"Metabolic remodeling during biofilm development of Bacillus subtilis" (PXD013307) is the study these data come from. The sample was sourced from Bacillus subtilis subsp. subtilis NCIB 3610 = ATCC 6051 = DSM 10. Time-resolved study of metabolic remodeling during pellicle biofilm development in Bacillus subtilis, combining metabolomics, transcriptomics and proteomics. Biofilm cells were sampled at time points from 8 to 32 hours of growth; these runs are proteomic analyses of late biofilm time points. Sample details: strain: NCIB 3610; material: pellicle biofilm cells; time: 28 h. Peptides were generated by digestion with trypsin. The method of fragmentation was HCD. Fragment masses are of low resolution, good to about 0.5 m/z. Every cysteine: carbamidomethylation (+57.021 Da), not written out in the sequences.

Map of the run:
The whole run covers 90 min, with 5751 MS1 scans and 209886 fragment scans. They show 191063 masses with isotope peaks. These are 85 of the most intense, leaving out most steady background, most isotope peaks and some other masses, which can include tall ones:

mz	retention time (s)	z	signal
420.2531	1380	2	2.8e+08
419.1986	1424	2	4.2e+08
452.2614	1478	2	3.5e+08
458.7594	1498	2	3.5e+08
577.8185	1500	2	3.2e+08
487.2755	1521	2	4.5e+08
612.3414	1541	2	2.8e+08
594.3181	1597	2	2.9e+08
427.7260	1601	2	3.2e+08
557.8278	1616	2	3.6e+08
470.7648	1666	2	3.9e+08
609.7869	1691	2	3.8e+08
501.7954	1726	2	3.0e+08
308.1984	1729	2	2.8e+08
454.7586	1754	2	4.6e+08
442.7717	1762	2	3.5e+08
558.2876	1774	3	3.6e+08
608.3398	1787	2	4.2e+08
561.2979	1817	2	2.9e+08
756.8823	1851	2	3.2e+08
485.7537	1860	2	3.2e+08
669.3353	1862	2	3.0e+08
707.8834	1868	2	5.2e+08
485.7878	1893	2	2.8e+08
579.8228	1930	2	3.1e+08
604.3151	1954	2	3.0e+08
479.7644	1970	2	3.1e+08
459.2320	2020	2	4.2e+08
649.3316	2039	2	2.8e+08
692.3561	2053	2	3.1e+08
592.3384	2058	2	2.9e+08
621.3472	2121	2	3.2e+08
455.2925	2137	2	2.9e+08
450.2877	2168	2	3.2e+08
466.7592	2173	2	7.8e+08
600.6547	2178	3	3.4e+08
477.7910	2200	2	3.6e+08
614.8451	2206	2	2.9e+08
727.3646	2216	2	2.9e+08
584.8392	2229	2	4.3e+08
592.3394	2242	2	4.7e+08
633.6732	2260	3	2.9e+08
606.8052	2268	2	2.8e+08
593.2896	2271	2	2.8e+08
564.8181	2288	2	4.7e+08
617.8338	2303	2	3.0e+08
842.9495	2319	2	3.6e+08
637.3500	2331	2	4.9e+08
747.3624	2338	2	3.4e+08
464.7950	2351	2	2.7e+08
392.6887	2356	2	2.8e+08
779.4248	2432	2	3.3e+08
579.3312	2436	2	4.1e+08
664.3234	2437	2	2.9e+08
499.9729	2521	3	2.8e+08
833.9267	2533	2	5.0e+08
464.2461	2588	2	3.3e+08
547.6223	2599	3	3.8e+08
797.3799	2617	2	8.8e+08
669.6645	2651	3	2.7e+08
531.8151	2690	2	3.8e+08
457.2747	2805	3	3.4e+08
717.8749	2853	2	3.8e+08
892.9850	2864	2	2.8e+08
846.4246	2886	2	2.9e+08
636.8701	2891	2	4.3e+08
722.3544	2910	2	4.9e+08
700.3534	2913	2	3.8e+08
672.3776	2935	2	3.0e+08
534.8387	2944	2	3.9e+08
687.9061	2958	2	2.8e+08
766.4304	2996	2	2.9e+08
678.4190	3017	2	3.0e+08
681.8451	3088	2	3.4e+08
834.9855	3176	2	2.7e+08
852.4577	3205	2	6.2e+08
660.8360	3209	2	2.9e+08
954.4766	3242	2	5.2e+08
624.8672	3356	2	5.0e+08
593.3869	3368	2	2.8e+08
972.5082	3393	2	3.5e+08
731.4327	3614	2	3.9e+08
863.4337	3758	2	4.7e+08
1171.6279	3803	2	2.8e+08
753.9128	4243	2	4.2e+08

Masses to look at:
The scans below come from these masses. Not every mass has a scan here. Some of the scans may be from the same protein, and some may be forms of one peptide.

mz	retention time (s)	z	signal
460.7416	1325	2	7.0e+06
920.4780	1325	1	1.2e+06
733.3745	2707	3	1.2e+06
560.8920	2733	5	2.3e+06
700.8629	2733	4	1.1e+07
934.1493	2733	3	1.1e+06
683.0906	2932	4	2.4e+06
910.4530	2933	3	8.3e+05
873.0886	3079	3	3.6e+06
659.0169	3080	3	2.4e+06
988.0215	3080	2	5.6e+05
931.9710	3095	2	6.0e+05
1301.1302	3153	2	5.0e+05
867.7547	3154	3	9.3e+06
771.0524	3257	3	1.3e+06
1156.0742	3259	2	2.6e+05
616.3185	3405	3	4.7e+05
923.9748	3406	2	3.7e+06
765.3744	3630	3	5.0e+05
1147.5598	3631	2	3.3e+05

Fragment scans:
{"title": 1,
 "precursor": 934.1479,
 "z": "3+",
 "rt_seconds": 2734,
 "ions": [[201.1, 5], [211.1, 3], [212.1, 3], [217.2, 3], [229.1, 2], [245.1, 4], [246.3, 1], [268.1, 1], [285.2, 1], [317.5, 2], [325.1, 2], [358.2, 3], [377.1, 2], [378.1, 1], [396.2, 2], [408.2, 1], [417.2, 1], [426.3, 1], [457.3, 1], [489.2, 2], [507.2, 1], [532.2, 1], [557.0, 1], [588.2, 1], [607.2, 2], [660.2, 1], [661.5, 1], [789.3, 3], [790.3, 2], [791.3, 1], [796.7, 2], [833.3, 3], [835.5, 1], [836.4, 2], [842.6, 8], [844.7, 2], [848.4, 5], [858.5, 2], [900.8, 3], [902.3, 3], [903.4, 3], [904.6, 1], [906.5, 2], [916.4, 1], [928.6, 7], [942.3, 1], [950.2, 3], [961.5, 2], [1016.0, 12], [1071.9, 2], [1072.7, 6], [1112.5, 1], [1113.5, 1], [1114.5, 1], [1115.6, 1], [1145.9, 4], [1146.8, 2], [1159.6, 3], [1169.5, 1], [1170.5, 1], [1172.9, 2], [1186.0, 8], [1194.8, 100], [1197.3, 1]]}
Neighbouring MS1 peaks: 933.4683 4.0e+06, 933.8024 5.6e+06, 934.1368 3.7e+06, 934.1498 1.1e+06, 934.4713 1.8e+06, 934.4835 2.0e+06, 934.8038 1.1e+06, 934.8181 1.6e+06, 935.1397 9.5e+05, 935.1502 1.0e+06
Putative peptide: EVGKPFIMVINSVRPYHPETEAMR [90%]
Source protein: Stage IV sporulation protein A (spoIVA, P35149)
Fragment assignments: a2 201.1, b2-H2O 211.1, y3 377.1, y4-NH3 489.2, y7 833.3, y15++ 900.8, y16++ 950.2, y19++ 1145.9

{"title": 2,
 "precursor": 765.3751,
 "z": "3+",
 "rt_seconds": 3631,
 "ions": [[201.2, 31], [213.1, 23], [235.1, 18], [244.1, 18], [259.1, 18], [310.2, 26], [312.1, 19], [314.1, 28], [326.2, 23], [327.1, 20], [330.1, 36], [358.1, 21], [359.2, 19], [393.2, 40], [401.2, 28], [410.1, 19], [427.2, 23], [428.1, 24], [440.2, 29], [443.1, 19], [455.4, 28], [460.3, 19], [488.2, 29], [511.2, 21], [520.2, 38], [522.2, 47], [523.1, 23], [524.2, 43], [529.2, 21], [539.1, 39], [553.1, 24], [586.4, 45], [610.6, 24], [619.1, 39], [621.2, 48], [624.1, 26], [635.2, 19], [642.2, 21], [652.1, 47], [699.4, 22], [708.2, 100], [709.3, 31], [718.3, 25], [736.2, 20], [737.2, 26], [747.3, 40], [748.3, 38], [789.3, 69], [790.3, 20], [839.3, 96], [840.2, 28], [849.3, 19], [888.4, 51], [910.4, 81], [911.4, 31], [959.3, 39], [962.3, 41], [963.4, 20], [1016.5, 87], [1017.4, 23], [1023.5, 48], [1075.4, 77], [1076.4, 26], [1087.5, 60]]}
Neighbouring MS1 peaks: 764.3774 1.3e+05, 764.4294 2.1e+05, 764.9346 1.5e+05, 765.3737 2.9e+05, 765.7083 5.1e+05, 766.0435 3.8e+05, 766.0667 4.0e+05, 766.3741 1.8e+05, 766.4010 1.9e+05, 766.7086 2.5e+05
Putative peptide: [Gln->pyro-Glu]-QDLSEKYDIPVLAMSVESMR [99%]
Source protein: Stage IV sporulation protein A (spoIVA, P35149)
Fragment assignments: a3 312.1, y3 393.2, b4-NH3 410.1, b4 427.2, y4 522.2, b5-NH3 539.1, y11++ 610.6, y5 621.2, y6 708.2, y6 iso1 709.3, y7 839.3, y7 iso1 840.2, y8 910.4, y8 iso1 911.4, b8 962.3, b8 iso1 963.4, y9 1023.5, b9 1075.4, b9 iso1 1076.4

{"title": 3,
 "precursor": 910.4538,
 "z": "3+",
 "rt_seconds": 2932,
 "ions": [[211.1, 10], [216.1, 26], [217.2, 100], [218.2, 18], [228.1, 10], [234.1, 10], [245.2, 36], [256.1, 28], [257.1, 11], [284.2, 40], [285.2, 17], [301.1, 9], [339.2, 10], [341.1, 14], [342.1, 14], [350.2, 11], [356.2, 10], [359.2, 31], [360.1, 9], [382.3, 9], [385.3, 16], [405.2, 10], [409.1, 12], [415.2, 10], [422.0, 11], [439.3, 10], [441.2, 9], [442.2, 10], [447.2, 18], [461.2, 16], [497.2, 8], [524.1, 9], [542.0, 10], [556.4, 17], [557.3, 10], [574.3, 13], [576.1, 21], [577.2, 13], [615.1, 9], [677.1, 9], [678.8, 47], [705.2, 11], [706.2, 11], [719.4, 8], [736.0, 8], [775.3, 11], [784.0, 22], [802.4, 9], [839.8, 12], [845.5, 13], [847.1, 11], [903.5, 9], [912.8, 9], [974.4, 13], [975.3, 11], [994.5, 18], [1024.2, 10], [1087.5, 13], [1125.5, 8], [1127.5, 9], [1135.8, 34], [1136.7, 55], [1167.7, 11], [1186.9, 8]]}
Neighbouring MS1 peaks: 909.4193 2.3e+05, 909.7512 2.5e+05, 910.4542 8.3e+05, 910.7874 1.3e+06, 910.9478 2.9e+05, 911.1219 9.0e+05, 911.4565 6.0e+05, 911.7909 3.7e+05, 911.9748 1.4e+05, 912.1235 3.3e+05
Putative peptide: MINTPWYEEPIPFHEAAEIGTRK [99%]
Source protein: Stage IV sporulation protein A (spoIVA, P35149)
Fragment assignments: a2 217.2, b2 245.2, b3-H2O 341.1, b3 359.2, b3 iso1 360.1, b4-H2O 442.2, y4 461.2, y5 574.3, y12++ or b11-H2O++ 678.8, y8 845.5, y9 974.4, y17++ 994.5, y19++ 1135.8

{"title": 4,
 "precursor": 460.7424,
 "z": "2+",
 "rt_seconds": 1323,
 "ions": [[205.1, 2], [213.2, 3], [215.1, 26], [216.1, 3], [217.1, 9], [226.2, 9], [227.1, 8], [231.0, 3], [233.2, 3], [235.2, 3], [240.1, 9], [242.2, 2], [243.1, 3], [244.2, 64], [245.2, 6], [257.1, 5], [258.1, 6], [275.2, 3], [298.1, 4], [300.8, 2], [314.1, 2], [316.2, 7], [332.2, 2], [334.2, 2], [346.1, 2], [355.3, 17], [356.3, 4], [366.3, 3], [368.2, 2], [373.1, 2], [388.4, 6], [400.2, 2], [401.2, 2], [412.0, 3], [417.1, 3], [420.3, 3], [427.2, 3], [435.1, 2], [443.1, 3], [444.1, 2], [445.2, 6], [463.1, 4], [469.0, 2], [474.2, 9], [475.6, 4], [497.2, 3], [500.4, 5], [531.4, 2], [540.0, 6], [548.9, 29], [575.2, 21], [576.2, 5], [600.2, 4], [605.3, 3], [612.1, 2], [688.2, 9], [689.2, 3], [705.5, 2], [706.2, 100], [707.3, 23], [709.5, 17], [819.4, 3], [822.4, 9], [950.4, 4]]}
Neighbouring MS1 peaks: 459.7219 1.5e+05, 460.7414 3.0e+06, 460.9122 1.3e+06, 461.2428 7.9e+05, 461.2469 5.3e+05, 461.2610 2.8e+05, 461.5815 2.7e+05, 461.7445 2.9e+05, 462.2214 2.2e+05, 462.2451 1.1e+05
Putative peptide: TIMTTEPK [99%]
Source protein: Stage IV sporulation protein A (spoIVA, P35149)
Fragment assignments: b2 215.1, y2-H2O 226.2, y2 244.2, b3 346.1, y3 373.1, y4 474.2, y5 575.2, y5 iso1 576.2, y6-H2O 688.2, y6 706.2, y6 iso1 707.3, y7 819.4

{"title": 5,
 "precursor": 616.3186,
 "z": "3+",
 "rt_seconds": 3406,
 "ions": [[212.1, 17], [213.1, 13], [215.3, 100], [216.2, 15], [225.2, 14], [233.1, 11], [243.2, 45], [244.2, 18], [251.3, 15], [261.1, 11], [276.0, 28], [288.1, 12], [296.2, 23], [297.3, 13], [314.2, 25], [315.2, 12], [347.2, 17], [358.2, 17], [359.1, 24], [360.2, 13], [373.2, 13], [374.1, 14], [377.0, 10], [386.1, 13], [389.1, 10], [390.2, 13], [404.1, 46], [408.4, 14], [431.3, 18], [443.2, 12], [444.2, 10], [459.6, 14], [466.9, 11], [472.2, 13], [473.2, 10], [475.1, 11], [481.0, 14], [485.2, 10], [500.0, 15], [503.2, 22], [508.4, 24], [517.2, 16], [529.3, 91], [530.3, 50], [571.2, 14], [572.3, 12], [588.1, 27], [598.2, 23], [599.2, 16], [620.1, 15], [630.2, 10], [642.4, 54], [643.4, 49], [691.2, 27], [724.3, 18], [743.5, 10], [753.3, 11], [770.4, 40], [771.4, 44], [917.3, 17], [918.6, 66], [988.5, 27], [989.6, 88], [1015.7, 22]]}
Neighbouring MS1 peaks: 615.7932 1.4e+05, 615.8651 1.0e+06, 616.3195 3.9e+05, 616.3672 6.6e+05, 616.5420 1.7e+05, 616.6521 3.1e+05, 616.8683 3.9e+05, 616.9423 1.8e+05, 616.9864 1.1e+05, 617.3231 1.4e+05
Putative peptide: FMELVVLPNISNEADR [90%]
Source protein: Stage IV sporulation protein A (spoIVA, P35149)
Fragment assignments: a2 251.3, b3-H2O 390.2, b3 408.4, y9++ 508.4, y6 691.2, b14-H2O++ 770.4, y8 918.6, y9 1015.7

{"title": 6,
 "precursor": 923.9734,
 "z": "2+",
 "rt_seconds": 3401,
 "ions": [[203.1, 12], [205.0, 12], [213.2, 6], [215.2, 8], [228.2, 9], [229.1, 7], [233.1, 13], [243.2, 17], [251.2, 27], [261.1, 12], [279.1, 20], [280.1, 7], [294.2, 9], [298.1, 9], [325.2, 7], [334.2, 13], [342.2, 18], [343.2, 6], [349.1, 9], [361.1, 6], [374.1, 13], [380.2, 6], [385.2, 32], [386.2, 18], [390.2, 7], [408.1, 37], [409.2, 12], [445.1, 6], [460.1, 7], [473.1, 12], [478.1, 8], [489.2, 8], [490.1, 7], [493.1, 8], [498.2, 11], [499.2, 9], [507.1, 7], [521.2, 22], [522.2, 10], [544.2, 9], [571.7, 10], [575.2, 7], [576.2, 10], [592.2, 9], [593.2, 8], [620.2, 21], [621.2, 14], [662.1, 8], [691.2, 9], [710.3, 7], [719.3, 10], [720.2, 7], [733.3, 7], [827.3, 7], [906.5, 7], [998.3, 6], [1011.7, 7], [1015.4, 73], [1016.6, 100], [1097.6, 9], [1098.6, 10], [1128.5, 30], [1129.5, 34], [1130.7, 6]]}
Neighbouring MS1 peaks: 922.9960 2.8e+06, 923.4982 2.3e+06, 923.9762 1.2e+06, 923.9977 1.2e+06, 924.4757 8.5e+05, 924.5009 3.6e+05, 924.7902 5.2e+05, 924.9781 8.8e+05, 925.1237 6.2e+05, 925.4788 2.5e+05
Same neutral mass as scan 5, at another charge and at about the same time. The peaks in common include that scan's b3, y6 and y9.
Putative peptide: FMELVVLPNISNEADR [99%]
Source protein: Stage IV sporulation protein A (spoIVA, P35149)
Fragment assignments: a2 251.2, b2-H2O 261.1, b2 279.1, y3 361.1, a3 380.2, b3-H2O 390.2, b3 408.1, b3 iso1 409.2, y4-NH3 473.1, a4 493.1, b4 521.2, b4 iso1 522.2, b5 620.2, y6 691.2, b6 719.3, y9 1015.4, y10 1128.5

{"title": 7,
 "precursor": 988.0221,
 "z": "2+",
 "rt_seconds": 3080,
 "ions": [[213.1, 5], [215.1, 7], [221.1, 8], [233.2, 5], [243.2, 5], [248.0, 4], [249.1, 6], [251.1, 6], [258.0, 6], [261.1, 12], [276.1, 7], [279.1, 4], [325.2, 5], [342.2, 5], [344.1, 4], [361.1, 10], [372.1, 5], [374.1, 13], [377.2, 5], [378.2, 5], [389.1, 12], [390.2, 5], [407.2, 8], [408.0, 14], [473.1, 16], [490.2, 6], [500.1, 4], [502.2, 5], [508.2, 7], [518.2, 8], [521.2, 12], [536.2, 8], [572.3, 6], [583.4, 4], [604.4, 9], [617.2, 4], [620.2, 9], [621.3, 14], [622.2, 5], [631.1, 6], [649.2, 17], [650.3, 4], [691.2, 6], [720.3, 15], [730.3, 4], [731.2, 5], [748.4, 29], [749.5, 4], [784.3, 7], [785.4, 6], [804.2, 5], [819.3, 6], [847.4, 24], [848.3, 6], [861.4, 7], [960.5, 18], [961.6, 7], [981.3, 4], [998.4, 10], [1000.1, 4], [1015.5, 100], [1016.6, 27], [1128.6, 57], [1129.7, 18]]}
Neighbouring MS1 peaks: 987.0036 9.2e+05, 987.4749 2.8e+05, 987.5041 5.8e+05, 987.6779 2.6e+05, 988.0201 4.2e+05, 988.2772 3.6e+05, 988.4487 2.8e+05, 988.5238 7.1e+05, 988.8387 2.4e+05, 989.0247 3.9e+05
Against scan 5, this peptide measures about 128.10 Da heavier. The peaks in common include scan 5's y6 and y9. Shifted by that mass: scan 5's b3 to 536.2 (b4 here).
Putative peptide: KFMELVVLPNISNEADR [99%]
Source protein: Stage IV sporulation protein A (spoIVA, P35149)
Fragment assignments: b2 276.1, y3-NH3 344.1, y3 361.1, b3-H2O 389.1, b3 407.2, y4-NH3 473.1, y4 490.2, b4-H2O 518.2, b4 536.2, y5 604.4, a5 621.3, b5 649.2, b5 iso1 650.3, y6 691.2, a6 or y13++ 720.3, b6-H2O 730.3, b6 748.4, b6 iso1 749.5, y7 804.2, b7 847.4, b7 iso1 848.3, b8 960.5, b8 iso1 961.6, y9-NH3 998.4, y9 1015.5, y9 iso1 1016.6, y10 1128.6, y10 iso1 1129.7

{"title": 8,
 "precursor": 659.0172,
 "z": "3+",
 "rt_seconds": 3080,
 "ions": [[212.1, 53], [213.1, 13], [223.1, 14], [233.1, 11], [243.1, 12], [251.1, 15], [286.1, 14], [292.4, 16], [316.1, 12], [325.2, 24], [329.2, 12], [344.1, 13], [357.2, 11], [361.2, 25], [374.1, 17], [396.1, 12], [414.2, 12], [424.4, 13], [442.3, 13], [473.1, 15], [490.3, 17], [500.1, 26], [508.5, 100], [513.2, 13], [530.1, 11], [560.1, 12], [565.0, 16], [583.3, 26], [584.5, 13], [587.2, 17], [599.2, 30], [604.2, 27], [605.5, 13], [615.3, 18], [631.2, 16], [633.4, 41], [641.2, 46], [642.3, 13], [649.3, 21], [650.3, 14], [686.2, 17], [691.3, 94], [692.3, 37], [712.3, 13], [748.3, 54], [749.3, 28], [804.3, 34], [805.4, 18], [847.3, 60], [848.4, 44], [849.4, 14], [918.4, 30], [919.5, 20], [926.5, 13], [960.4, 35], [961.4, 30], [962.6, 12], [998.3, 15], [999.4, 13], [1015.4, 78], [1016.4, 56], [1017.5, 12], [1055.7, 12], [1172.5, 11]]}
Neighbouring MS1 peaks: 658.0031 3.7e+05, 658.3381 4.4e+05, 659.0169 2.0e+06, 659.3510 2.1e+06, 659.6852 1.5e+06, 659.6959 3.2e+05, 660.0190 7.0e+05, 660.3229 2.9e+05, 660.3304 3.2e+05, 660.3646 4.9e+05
The same neutral mass as scan 7, at another charge and at about the same time. The peaks in common include scan 7's b7, b8, y3, y4, y5, y6, y7 and y9.
Putative peptide: KFMELVVLPNISNEADR [99%]
Source protein: Stage IV sporulation protein A (spoIVA, P35149)
Fragment assignments: b5++ 325.2, y3-NH3 344.1, y3 361.2, b7++ 424.4, y4-NH3 473.1, y4 490.3, y9++ 508.5, y10++ 565.0, y5-NH3 587.2, y5 604.2, b5-H2O 631.2, b5 649.3, y6 691.3, y6 iso1 692.3, b6 748.3, b6 iso1 749.3, y7 804.3, y7 iso1 805.4, b7 847.3, y8 918.4, y8 iso1 919.5, b8 960.4, y9 1015.4, y9 iso1 1016.4

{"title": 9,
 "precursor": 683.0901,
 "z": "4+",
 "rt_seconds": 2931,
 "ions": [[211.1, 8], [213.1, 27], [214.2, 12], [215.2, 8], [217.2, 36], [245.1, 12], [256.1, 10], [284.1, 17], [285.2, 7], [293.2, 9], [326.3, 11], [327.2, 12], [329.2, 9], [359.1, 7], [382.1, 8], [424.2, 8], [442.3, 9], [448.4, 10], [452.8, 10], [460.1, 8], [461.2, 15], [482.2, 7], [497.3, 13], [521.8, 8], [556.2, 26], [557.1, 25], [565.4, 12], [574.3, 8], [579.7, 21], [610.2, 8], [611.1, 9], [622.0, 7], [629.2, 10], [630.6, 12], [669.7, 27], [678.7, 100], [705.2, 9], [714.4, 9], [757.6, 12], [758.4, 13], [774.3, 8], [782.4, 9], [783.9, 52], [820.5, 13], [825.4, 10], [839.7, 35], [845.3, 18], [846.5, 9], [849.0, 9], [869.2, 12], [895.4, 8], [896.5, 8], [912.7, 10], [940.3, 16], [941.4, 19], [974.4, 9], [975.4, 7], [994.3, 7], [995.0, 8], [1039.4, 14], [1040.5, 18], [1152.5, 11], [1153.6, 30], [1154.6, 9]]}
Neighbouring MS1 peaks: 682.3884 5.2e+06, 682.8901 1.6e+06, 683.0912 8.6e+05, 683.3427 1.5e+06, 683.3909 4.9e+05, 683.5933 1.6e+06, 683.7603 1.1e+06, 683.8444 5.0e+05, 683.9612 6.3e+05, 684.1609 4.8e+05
Same neutral mass as scan 3, at another charge and at about the same time. Recurring here: scan 3's b2, b3, y4, y5, y8, y9 and y17++.
Putative peptide: MINTPWYEEPIPFHEAAEIGTRK [99%]
Source protein: Stage IV sporulation protein A (spoIVA, P35149)
Fragment assignments: a2 217.2, b2 245.1, b3 359.1, y12+++ 452.8, b4 460.1, y4 461.2, y5-H2O or y10++ 556.2, y5 574.3, y7 774.3, y14++ 783.9, y8 845.3, y8 iso1 846.5, y16++ 912.7, y9 974.4, y17++ 994.3

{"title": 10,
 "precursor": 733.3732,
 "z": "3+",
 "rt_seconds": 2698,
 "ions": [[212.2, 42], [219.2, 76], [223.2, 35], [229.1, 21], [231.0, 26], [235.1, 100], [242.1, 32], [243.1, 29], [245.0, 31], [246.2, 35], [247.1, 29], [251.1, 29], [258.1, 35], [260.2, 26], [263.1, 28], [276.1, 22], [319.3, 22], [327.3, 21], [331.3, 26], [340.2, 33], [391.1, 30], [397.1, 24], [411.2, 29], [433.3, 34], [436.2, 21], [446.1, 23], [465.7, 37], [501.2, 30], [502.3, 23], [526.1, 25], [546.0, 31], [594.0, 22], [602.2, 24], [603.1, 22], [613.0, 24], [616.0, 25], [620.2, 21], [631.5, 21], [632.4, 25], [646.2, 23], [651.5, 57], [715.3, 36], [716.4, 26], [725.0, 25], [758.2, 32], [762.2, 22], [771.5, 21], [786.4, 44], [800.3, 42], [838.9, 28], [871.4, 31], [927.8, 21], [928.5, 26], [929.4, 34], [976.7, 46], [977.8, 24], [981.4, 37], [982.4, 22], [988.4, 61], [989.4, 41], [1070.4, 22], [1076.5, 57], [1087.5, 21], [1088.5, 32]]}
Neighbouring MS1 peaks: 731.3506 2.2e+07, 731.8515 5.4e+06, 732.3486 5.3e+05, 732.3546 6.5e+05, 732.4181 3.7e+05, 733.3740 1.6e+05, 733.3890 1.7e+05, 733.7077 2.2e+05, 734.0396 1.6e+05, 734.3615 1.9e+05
Putative peptide: FVPNQAMSVHVSDGLDVNIR [99%]
Source protein: Stage IV sporulation protein A (spoIVA, P35149)
Fragment assignments: a2 219.2, b2-H2O 229.1, y4 501.2, y11++ 613.0, y18+++ 651.5, y14++ 771.5, y7 786.4, y16++ 871.4, y17++ 927.8, y18++ 976.7, y9 988.4, y9 iso1 989.4, y10 1087.5

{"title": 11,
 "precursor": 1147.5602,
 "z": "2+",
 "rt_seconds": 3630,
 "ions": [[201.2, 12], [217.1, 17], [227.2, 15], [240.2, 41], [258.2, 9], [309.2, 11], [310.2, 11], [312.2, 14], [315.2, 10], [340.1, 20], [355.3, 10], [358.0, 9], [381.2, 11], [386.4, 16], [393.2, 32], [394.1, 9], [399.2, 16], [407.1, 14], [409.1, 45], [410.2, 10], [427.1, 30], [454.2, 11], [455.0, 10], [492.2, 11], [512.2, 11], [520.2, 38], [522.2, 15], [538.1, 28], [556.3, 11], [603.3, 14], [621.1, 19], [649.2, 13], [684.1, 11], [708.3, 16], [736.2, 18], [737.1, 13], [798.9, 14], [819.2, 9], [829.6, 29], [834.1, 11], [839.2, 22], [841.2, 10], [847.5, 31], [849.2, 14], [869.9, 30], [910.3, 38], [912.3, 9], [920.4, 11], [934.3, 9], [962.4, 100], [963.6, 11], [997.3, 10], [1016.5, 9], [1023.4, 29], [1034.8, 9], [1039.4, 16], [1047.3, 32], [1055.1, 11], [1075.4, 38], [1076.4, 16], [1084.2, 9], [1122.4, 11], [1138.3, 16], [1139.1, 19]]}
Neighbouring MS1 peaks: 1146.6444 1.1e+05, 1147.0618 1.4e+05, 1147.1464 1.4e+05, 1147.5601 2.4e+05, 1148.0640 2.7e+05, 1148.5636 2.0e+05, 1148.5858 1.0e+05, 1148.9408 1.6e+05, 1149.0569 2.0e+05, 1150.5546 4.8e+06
Same neutral mass as scan 2, in a different charge state and at about the same time. The peaks in common include that scan's b9, y3, y4, y5, y6, y7, y8 and y9.
Putative peptide: [Gln->pyro-Glu]-QDLSEKYDIPVLAMSVESMR [99%]
Source protein: Stage IV sporulation protein A (spoIVA, P35149)
Fragment assignments: b3 340.1, y3 393.2, y3 iso1 394.1, a4 399.2, b4-H2O 409.1, b4 427.1, y4 522.2, b5-H2O 538.1, b5 556.3, y5-H2O 603.3, y5 621.1, y6 708.3, y7 839.2, b7 847.5, y15++ 869.9, y8 910.3, b8 962.4, b8 iso1 963.6, y9 1023.4, b9 1075.4, b9 iso1 1076.4

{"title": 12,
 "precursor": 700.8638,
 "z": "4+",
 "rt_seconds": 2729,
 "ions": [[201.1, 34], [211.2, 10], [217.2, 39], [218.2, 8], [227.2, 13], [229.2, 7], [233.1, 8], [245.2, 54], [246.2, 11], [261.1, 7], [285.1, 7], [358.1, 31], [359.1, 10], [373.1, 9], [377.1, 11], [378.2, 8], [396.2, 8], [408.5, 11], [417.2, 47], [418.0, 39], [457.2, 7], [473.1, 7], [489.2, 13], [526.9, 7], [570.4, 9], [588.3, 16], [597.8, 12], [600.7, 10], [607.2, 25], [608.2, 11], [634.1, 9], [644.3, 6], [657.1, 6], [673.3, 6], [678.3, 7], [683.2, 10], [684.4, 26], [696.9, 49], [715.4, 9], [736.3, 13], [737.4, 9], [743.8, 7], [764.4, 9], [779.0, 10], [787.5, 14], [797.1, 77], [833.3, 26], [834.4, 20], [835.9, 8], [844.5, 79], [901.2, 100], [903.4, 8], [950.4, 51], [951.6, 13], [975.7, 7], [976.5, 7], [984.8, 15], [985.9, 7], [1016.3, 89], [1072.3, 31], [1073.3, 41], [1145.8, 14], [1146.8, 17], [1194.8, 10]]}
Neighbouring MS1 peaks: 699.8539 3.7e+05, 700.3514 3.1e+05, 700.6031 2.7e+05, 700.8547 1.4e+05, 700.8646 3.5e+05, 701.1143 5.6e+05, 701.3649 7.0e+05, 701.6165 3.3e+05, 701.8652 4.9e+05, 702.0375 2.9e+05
The same neutral mass as scan 1, in a different charge state and at about the same time. Recurring here: scan 1's y3, y7, y16++ and y19++.
Putative peptide: EVGKPFIMVINSVRPYHPETEAMR [90%]
Source protein: Stage IV sporulation protein A (spoIVA, P35149)
Fragment assignments: a2 201.1, b2-H2O 211.2, b2 229.2, y3 377.1, b4-H2O 396.2, y7++ 417.2, y4-NH3 489.2, y15+++ 600.7, y5 607.2, y5 iso1 608.2, y6 736.3, y12++ 743.8, y19+++ 764.4, y7 833.3, y16++ 950.4, b17-H2O++ 975.7, b17++ 984.8, y18++ 1072.3, y19++ 1145.8

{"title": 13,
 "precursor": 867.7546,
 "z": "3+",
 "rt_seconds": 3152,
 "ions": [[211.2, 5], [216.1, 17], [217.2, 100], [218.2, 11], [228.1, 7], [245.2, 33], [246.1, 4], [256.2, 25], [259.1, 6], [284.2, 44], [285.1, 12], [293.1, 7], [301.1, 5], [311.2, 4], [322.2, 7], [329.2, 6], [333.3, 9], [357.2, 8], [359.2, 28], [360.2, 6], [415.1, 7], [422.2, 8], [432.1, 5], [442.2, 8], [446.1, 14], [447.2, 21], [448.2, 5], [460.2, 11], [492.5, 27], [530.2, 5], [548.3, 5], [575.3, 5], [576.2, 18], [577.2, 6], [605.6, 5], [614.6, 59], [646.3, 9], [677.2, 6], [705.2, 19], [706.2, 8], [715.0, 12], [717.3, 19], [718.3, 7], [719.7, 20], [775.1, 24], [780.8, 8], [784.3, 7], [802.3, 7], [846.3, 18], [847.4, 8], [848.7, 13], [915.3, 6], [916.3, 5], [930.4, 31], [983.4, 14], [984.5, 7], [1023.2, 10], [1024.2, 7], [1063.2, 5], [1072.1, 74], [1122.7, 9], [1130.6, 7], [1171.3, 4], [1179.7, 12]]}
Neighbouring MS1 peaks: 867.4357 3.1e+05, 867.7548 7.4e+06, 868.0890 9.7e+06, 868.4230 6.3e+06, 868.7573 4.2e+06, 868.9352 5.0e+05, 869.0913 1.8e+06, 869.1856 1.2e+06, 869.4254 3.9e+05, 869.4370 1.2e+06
Compared with scan 9, the neutral mass is about 128.09 Da lighter. The peaks in common include scan 9's b2, b3 and b4. Shifted by that mass: scan 9's y4 to 333.3 (y3 here), y5 to 446.1 (y4 here), y7 to 646.3 (y6 here), y8 to 717.3 (y7 here), y9 to 846.3 (y8 here).
Putative peptide: MINTPWYEEPIPFHEAAEIGTR [99%]
Source protein: Stage IV sporulation protein A (spoIVA, P35149)
Fragment assignments: a2 217.2, b2 245.2, y2-NH3 259.1, y3 333.3, b3 359.2, b3 iso1 360.2, b4-H2O 442.2, y4 446.1, b4 460.2, y9++ 492.5, y5 575.3, y11++ 614.6, y6 646.3, y18+++ 715.0, y7 717.3, y7 iso1 718.3, y13++ 719.7, y14-H2O++ 775.1, y8 846.3, y8 iso1 847.4, y15++ 848.7, y16++ 930.4, y9 983.4, y9 iso1 984.5, y17++ 1023.2, y10 1130.6

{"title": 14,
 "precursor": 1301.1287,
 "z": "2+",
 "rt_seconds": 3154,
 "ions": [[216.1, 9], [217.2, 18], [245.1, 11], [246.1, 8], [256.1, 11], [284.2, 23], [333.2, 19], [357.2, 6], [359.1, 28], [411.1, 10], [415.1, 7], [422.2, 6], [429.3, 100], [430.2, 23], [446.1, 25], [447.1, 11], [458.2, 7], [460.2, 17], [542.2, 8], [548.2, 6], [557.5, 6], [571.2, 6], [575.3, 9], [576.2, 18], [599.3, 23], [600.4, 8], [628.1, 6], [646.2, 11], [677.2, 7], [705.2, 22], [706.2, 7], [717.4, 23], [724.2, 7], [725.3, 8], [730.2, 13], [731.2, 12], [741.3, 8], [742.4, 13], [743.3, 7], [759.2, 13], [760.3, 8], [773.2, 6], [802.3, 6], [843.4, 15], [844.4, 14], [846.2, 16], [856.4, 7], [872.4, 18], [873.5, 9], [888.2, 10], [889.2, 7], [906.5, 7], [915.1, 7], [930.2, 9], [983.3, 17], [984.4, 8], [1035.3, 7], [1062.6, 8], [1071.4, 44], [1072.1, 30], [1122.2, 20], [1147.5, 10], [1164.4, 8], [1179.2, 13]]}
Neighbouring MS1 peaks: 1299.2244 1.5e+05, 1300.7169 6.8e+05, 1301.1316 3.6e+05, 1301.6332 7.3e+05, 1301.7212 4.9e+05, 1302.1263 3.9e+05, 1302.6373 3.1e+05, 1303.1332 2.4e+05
The same neutral mass as scan 13, at another charge and at about the same time. The peaks in common include that scan's b3, b4, y3, y4, y5, y6, y7 and y9.
Putative peptide: MINTPWYEEPIPFHEAAEIGTR [99%]
Source protein: Stage IV sporulation protein A (spoIVA, P35149)
Fragment assignments: a2 217.2, b2 245.1, y3 333.2, b3 359.1, y4-NH3 429.3, y4-NH3 iso1 430.2, y4 446.1, b4 460.2, y5 575.3, y6 646.2, y7 717.4, b6-H2O 725.3, b6 743.3, b7 906.5, y9 983.3, y9 iso1 984.4, b8 1035.3, y18-H2O++ 1062.6, y18++ 1071.4, y19++ 1122.2, b9-NH3 1147.5, b9 1164.4, y20++ 1179.2

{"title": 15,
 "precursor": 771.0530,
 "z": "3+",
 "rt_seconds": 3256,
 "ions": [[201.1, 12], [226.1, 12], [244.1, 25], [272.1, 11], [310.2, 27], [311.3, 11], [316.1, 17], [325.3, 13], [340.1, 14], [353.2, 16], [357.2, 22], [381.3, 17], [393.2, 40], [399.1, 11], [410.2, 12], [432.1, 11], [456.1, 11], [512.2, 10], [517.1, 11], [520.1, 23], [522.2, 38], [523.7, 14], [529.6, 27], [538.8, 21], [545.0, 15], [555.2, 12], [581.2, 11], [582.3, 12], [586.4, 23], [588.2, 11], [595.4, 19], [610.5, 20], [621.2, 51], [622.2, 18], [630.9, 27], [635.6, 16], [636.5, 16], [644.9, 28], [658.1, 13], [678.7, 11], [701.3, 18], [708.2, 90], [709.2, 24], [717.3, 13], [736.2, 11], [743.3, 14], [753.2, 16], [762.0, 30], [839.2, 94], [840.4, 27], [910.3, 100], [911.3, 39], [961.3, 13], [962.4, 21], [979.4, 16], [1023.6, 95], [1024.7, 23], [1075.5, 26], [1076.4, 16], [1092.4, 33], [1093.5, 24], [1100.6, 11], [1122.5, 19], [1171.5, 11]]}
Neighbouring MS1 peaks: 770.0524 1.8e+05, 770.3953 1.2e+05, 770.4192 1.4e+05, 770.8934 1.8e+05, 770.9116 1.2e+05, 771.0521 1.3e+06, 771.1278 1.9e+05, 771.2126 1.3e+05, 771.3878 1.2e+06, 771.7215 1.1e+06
Against scan 11, this peptide measures about 17.03 Da heavier. Recurring here: that scan's y3, y4, y5, y6, y7, y8 and y9. Shifted by that mass: scan 11's b3 to 357.2, b8 to 979.4.
Putative peptide: QDLSEKYDIPVLAMSVESMR [99%]
Source protein: Stage IV sporulation protein A (spoIVA, P35149)
Fragment assignments: b2 244.1, b3 357.2, y3 393.2, y9++ 512.2, y4 522.2, b5-H2O 555.2, b10-H2O++ 586.4, b10++ 595.4, y11++ 610.5, y5 621.2, y5 iso1 622.2, b11++ 644.9, b6 or b12++ 701.3, y6 708.2, y6 iso1 709.2, y7 839.2, y7 iso1 840.4, y8 910.3, y8 iso1 911.3, b8-NH3 962.4, b8 979.4, y9 1023.6, y9 iso1 1024.7, b9-NH3 1075.5, b9-NH3 iso1 1076.4, b9 or y19++ 1092.4, y10 1122.5, b10-H2O 1171.5

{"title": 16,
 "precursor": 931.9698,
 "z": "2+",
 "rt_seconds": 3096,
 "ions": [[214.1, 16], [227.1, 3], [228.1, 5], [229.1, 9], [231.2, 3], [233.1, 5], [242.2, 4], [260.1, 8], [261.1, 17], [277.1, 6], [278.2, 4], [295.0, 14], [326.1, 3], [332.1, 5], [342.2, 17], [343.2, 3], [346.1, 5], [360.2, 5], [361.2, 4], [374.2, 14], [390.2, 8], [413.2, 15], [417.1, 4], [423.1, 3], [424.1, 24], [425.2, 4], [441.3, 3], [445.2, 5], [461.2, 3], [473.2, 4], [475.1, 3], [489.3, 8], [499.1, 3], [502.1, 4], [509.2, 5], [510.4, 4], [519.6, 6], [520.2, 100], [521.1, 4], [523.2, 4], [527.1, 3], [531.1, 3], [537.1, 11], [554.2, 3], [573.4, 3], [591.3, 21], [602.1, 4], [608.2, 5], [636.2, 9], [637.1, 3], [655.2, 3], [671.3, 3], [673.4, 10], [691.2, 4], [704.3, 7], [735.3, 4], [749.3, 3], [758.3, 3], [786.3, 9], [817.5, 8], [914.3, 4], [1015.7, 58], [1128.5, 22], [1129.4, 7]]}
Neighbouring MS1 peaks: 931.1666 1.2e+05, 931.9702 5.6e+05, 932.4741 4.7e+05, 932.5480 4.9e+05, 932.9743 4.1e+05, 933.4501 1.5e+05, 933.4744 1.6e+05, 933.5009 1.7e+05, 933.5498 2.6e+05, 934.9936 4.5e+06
Relative to scan 5, this peptide measures about 15.99 Da heavier. Recurring here: scan 5's y6 and y9. Shifted by that mass: that scan's b3 to 424.1.
Putative peptide: FM[Oxidation]ELVVLPNISNEADR [99%]
Source protein: Stage IV sporulation protein A (spoIVA, P35149)
Fragment assignments: b2-H2O 277.1, b2 295.0, b3 424.1, b3 iso1 425.2, y4-NH3 473.2, a4 509.2, b4 537.1, a5 608.2, b5 636.2, b5 iso1 637.1, y6 691.2, b6 735.3, y7-H2O 786.3, y9 1015.7, y10 1128.5, y10 iso1 1129.4

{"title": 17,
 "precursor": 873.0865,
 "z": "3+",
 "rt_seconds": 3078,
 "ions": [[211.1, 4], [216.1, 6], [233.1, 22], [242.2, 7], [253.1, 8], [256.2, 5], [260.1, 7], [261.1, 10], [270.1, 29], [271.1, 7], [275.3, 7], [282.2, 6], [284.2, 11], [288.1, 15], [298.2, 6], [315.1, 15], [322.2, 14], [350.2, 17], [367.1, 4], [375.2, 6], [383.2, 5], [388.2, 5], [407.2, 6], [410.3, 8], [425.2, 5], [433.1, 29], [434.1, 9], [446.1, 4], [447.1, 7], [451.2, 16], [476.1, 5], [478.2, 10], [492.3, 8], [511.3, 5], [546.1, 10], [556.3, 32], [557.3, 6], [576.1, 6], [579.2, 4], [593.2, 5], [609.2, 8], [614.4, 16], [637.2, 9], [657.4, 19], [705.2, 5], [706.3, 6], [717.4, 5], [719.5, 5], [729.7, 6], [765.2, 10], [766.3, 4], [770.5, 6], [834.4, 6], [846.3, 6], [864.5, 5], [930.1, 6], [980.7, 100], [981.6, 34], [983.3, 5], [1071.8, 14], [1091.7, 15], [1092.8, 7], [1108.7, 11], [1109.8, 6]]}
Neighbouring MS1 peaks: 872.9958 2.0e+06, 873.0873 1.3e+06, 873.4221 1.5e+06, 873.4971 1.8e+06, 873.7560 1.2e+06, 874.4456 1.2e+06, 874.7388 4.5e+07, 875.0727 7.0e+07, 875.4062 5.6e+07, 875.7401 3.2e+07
Compared with scan 14, the neutral mass is about 15.99 Da heavier. Shared peaks include scan 14's y4, y7 and y18++. Moved by the same mass: scan 14's b2 to 261.1, b3 to 375.2, b4 to 476.1.
Putative peptide: M[Oxidation]INTPWYEEPIPFHEAAEIGTR [99%]
Source protein: Stage IV sporulation protein A (spoIVA, P35149)
Fragment assignments: a2 233.1, b2 261.1, y5++ 288.1, y3-H2O 315.1, b3 375.2, y4 446.1, b4 476.1, b5-NH3 556.3, y11++ 614.4, y7 717.4, y13++ 719.5, y8 846.3, y16++ 930.1, y18++ 1071.8

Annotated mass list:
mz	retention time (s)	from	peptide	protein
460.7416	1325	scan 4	TIMTTEPK	spoIVA
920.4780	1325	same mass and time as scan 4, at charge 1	TIMTTEPK	spoIVA
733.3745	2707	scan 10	FVPNQAMSVHVSDGLDVNIR	spoIVA
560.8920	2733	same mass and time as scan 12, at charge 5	EVGKPFIMVINSVRPYHPETEAMR	spoIVA
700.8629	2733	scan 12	EVGKPFIMVINSVRPYHPETEAMR	spoIVA
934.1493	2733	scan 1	EVGKPFIMVINSVRPYHPETEAMR	spoIVA
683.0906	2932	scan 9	MINTPWYEEPIPFHEAAEIGTRK	spoIVA
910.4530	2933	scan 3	MINTPWYEEPIPFHEAAEIGTRK	spoIVA
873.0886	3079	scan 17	M[Oxidation]INTPWYEEPIPFHEAAEIGTR	spoIVA
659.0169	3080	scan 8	KFMELVVLPNISNEADR	spoIVA
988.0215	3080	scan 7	KFMELVVLPNISNEADR	spoIVA
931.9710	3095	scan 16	FM[Oxidation]ELVVLPNISNEADR	spoIVA
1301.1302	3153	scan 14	MINTPWYEEPIPFHEAAEIGTR	spoIVA
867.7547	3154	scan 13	MINTPWYEEPIPFHEAAEIGTR	spoIVA
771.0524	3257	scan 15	QDLSEKYDIPVLAMSVESMR	spoIVA
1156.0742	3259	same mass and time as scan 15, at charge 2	QDLSEKYDIPVLAMSVESMR	spoIVA
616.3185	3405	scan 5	FMELVVLPNISNEADR	spoIVA
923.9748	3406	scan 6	FMELVVLPNISNEADR	spoIVA
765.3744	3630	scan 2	[Gln->pyro-Glu]-QDLSEKYDIPVLAMSVESMR	spoIVA
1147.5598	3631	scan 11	[Gln->pyro-Glu]-QDLSEKYDIPVLAMSVESMR	spoIVA

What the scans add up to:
- Scans 1, 2, 3, 4, 5, 6, 7, 8, 9, 10, 11, 12, 13, 14, 15, 16 and 17: 8 peptides of Stage IV sporulation protein A (spoIVA, P35149). These scans cover residues 36-52, 67-94, 117-139 and 178-221 of its 492 residues.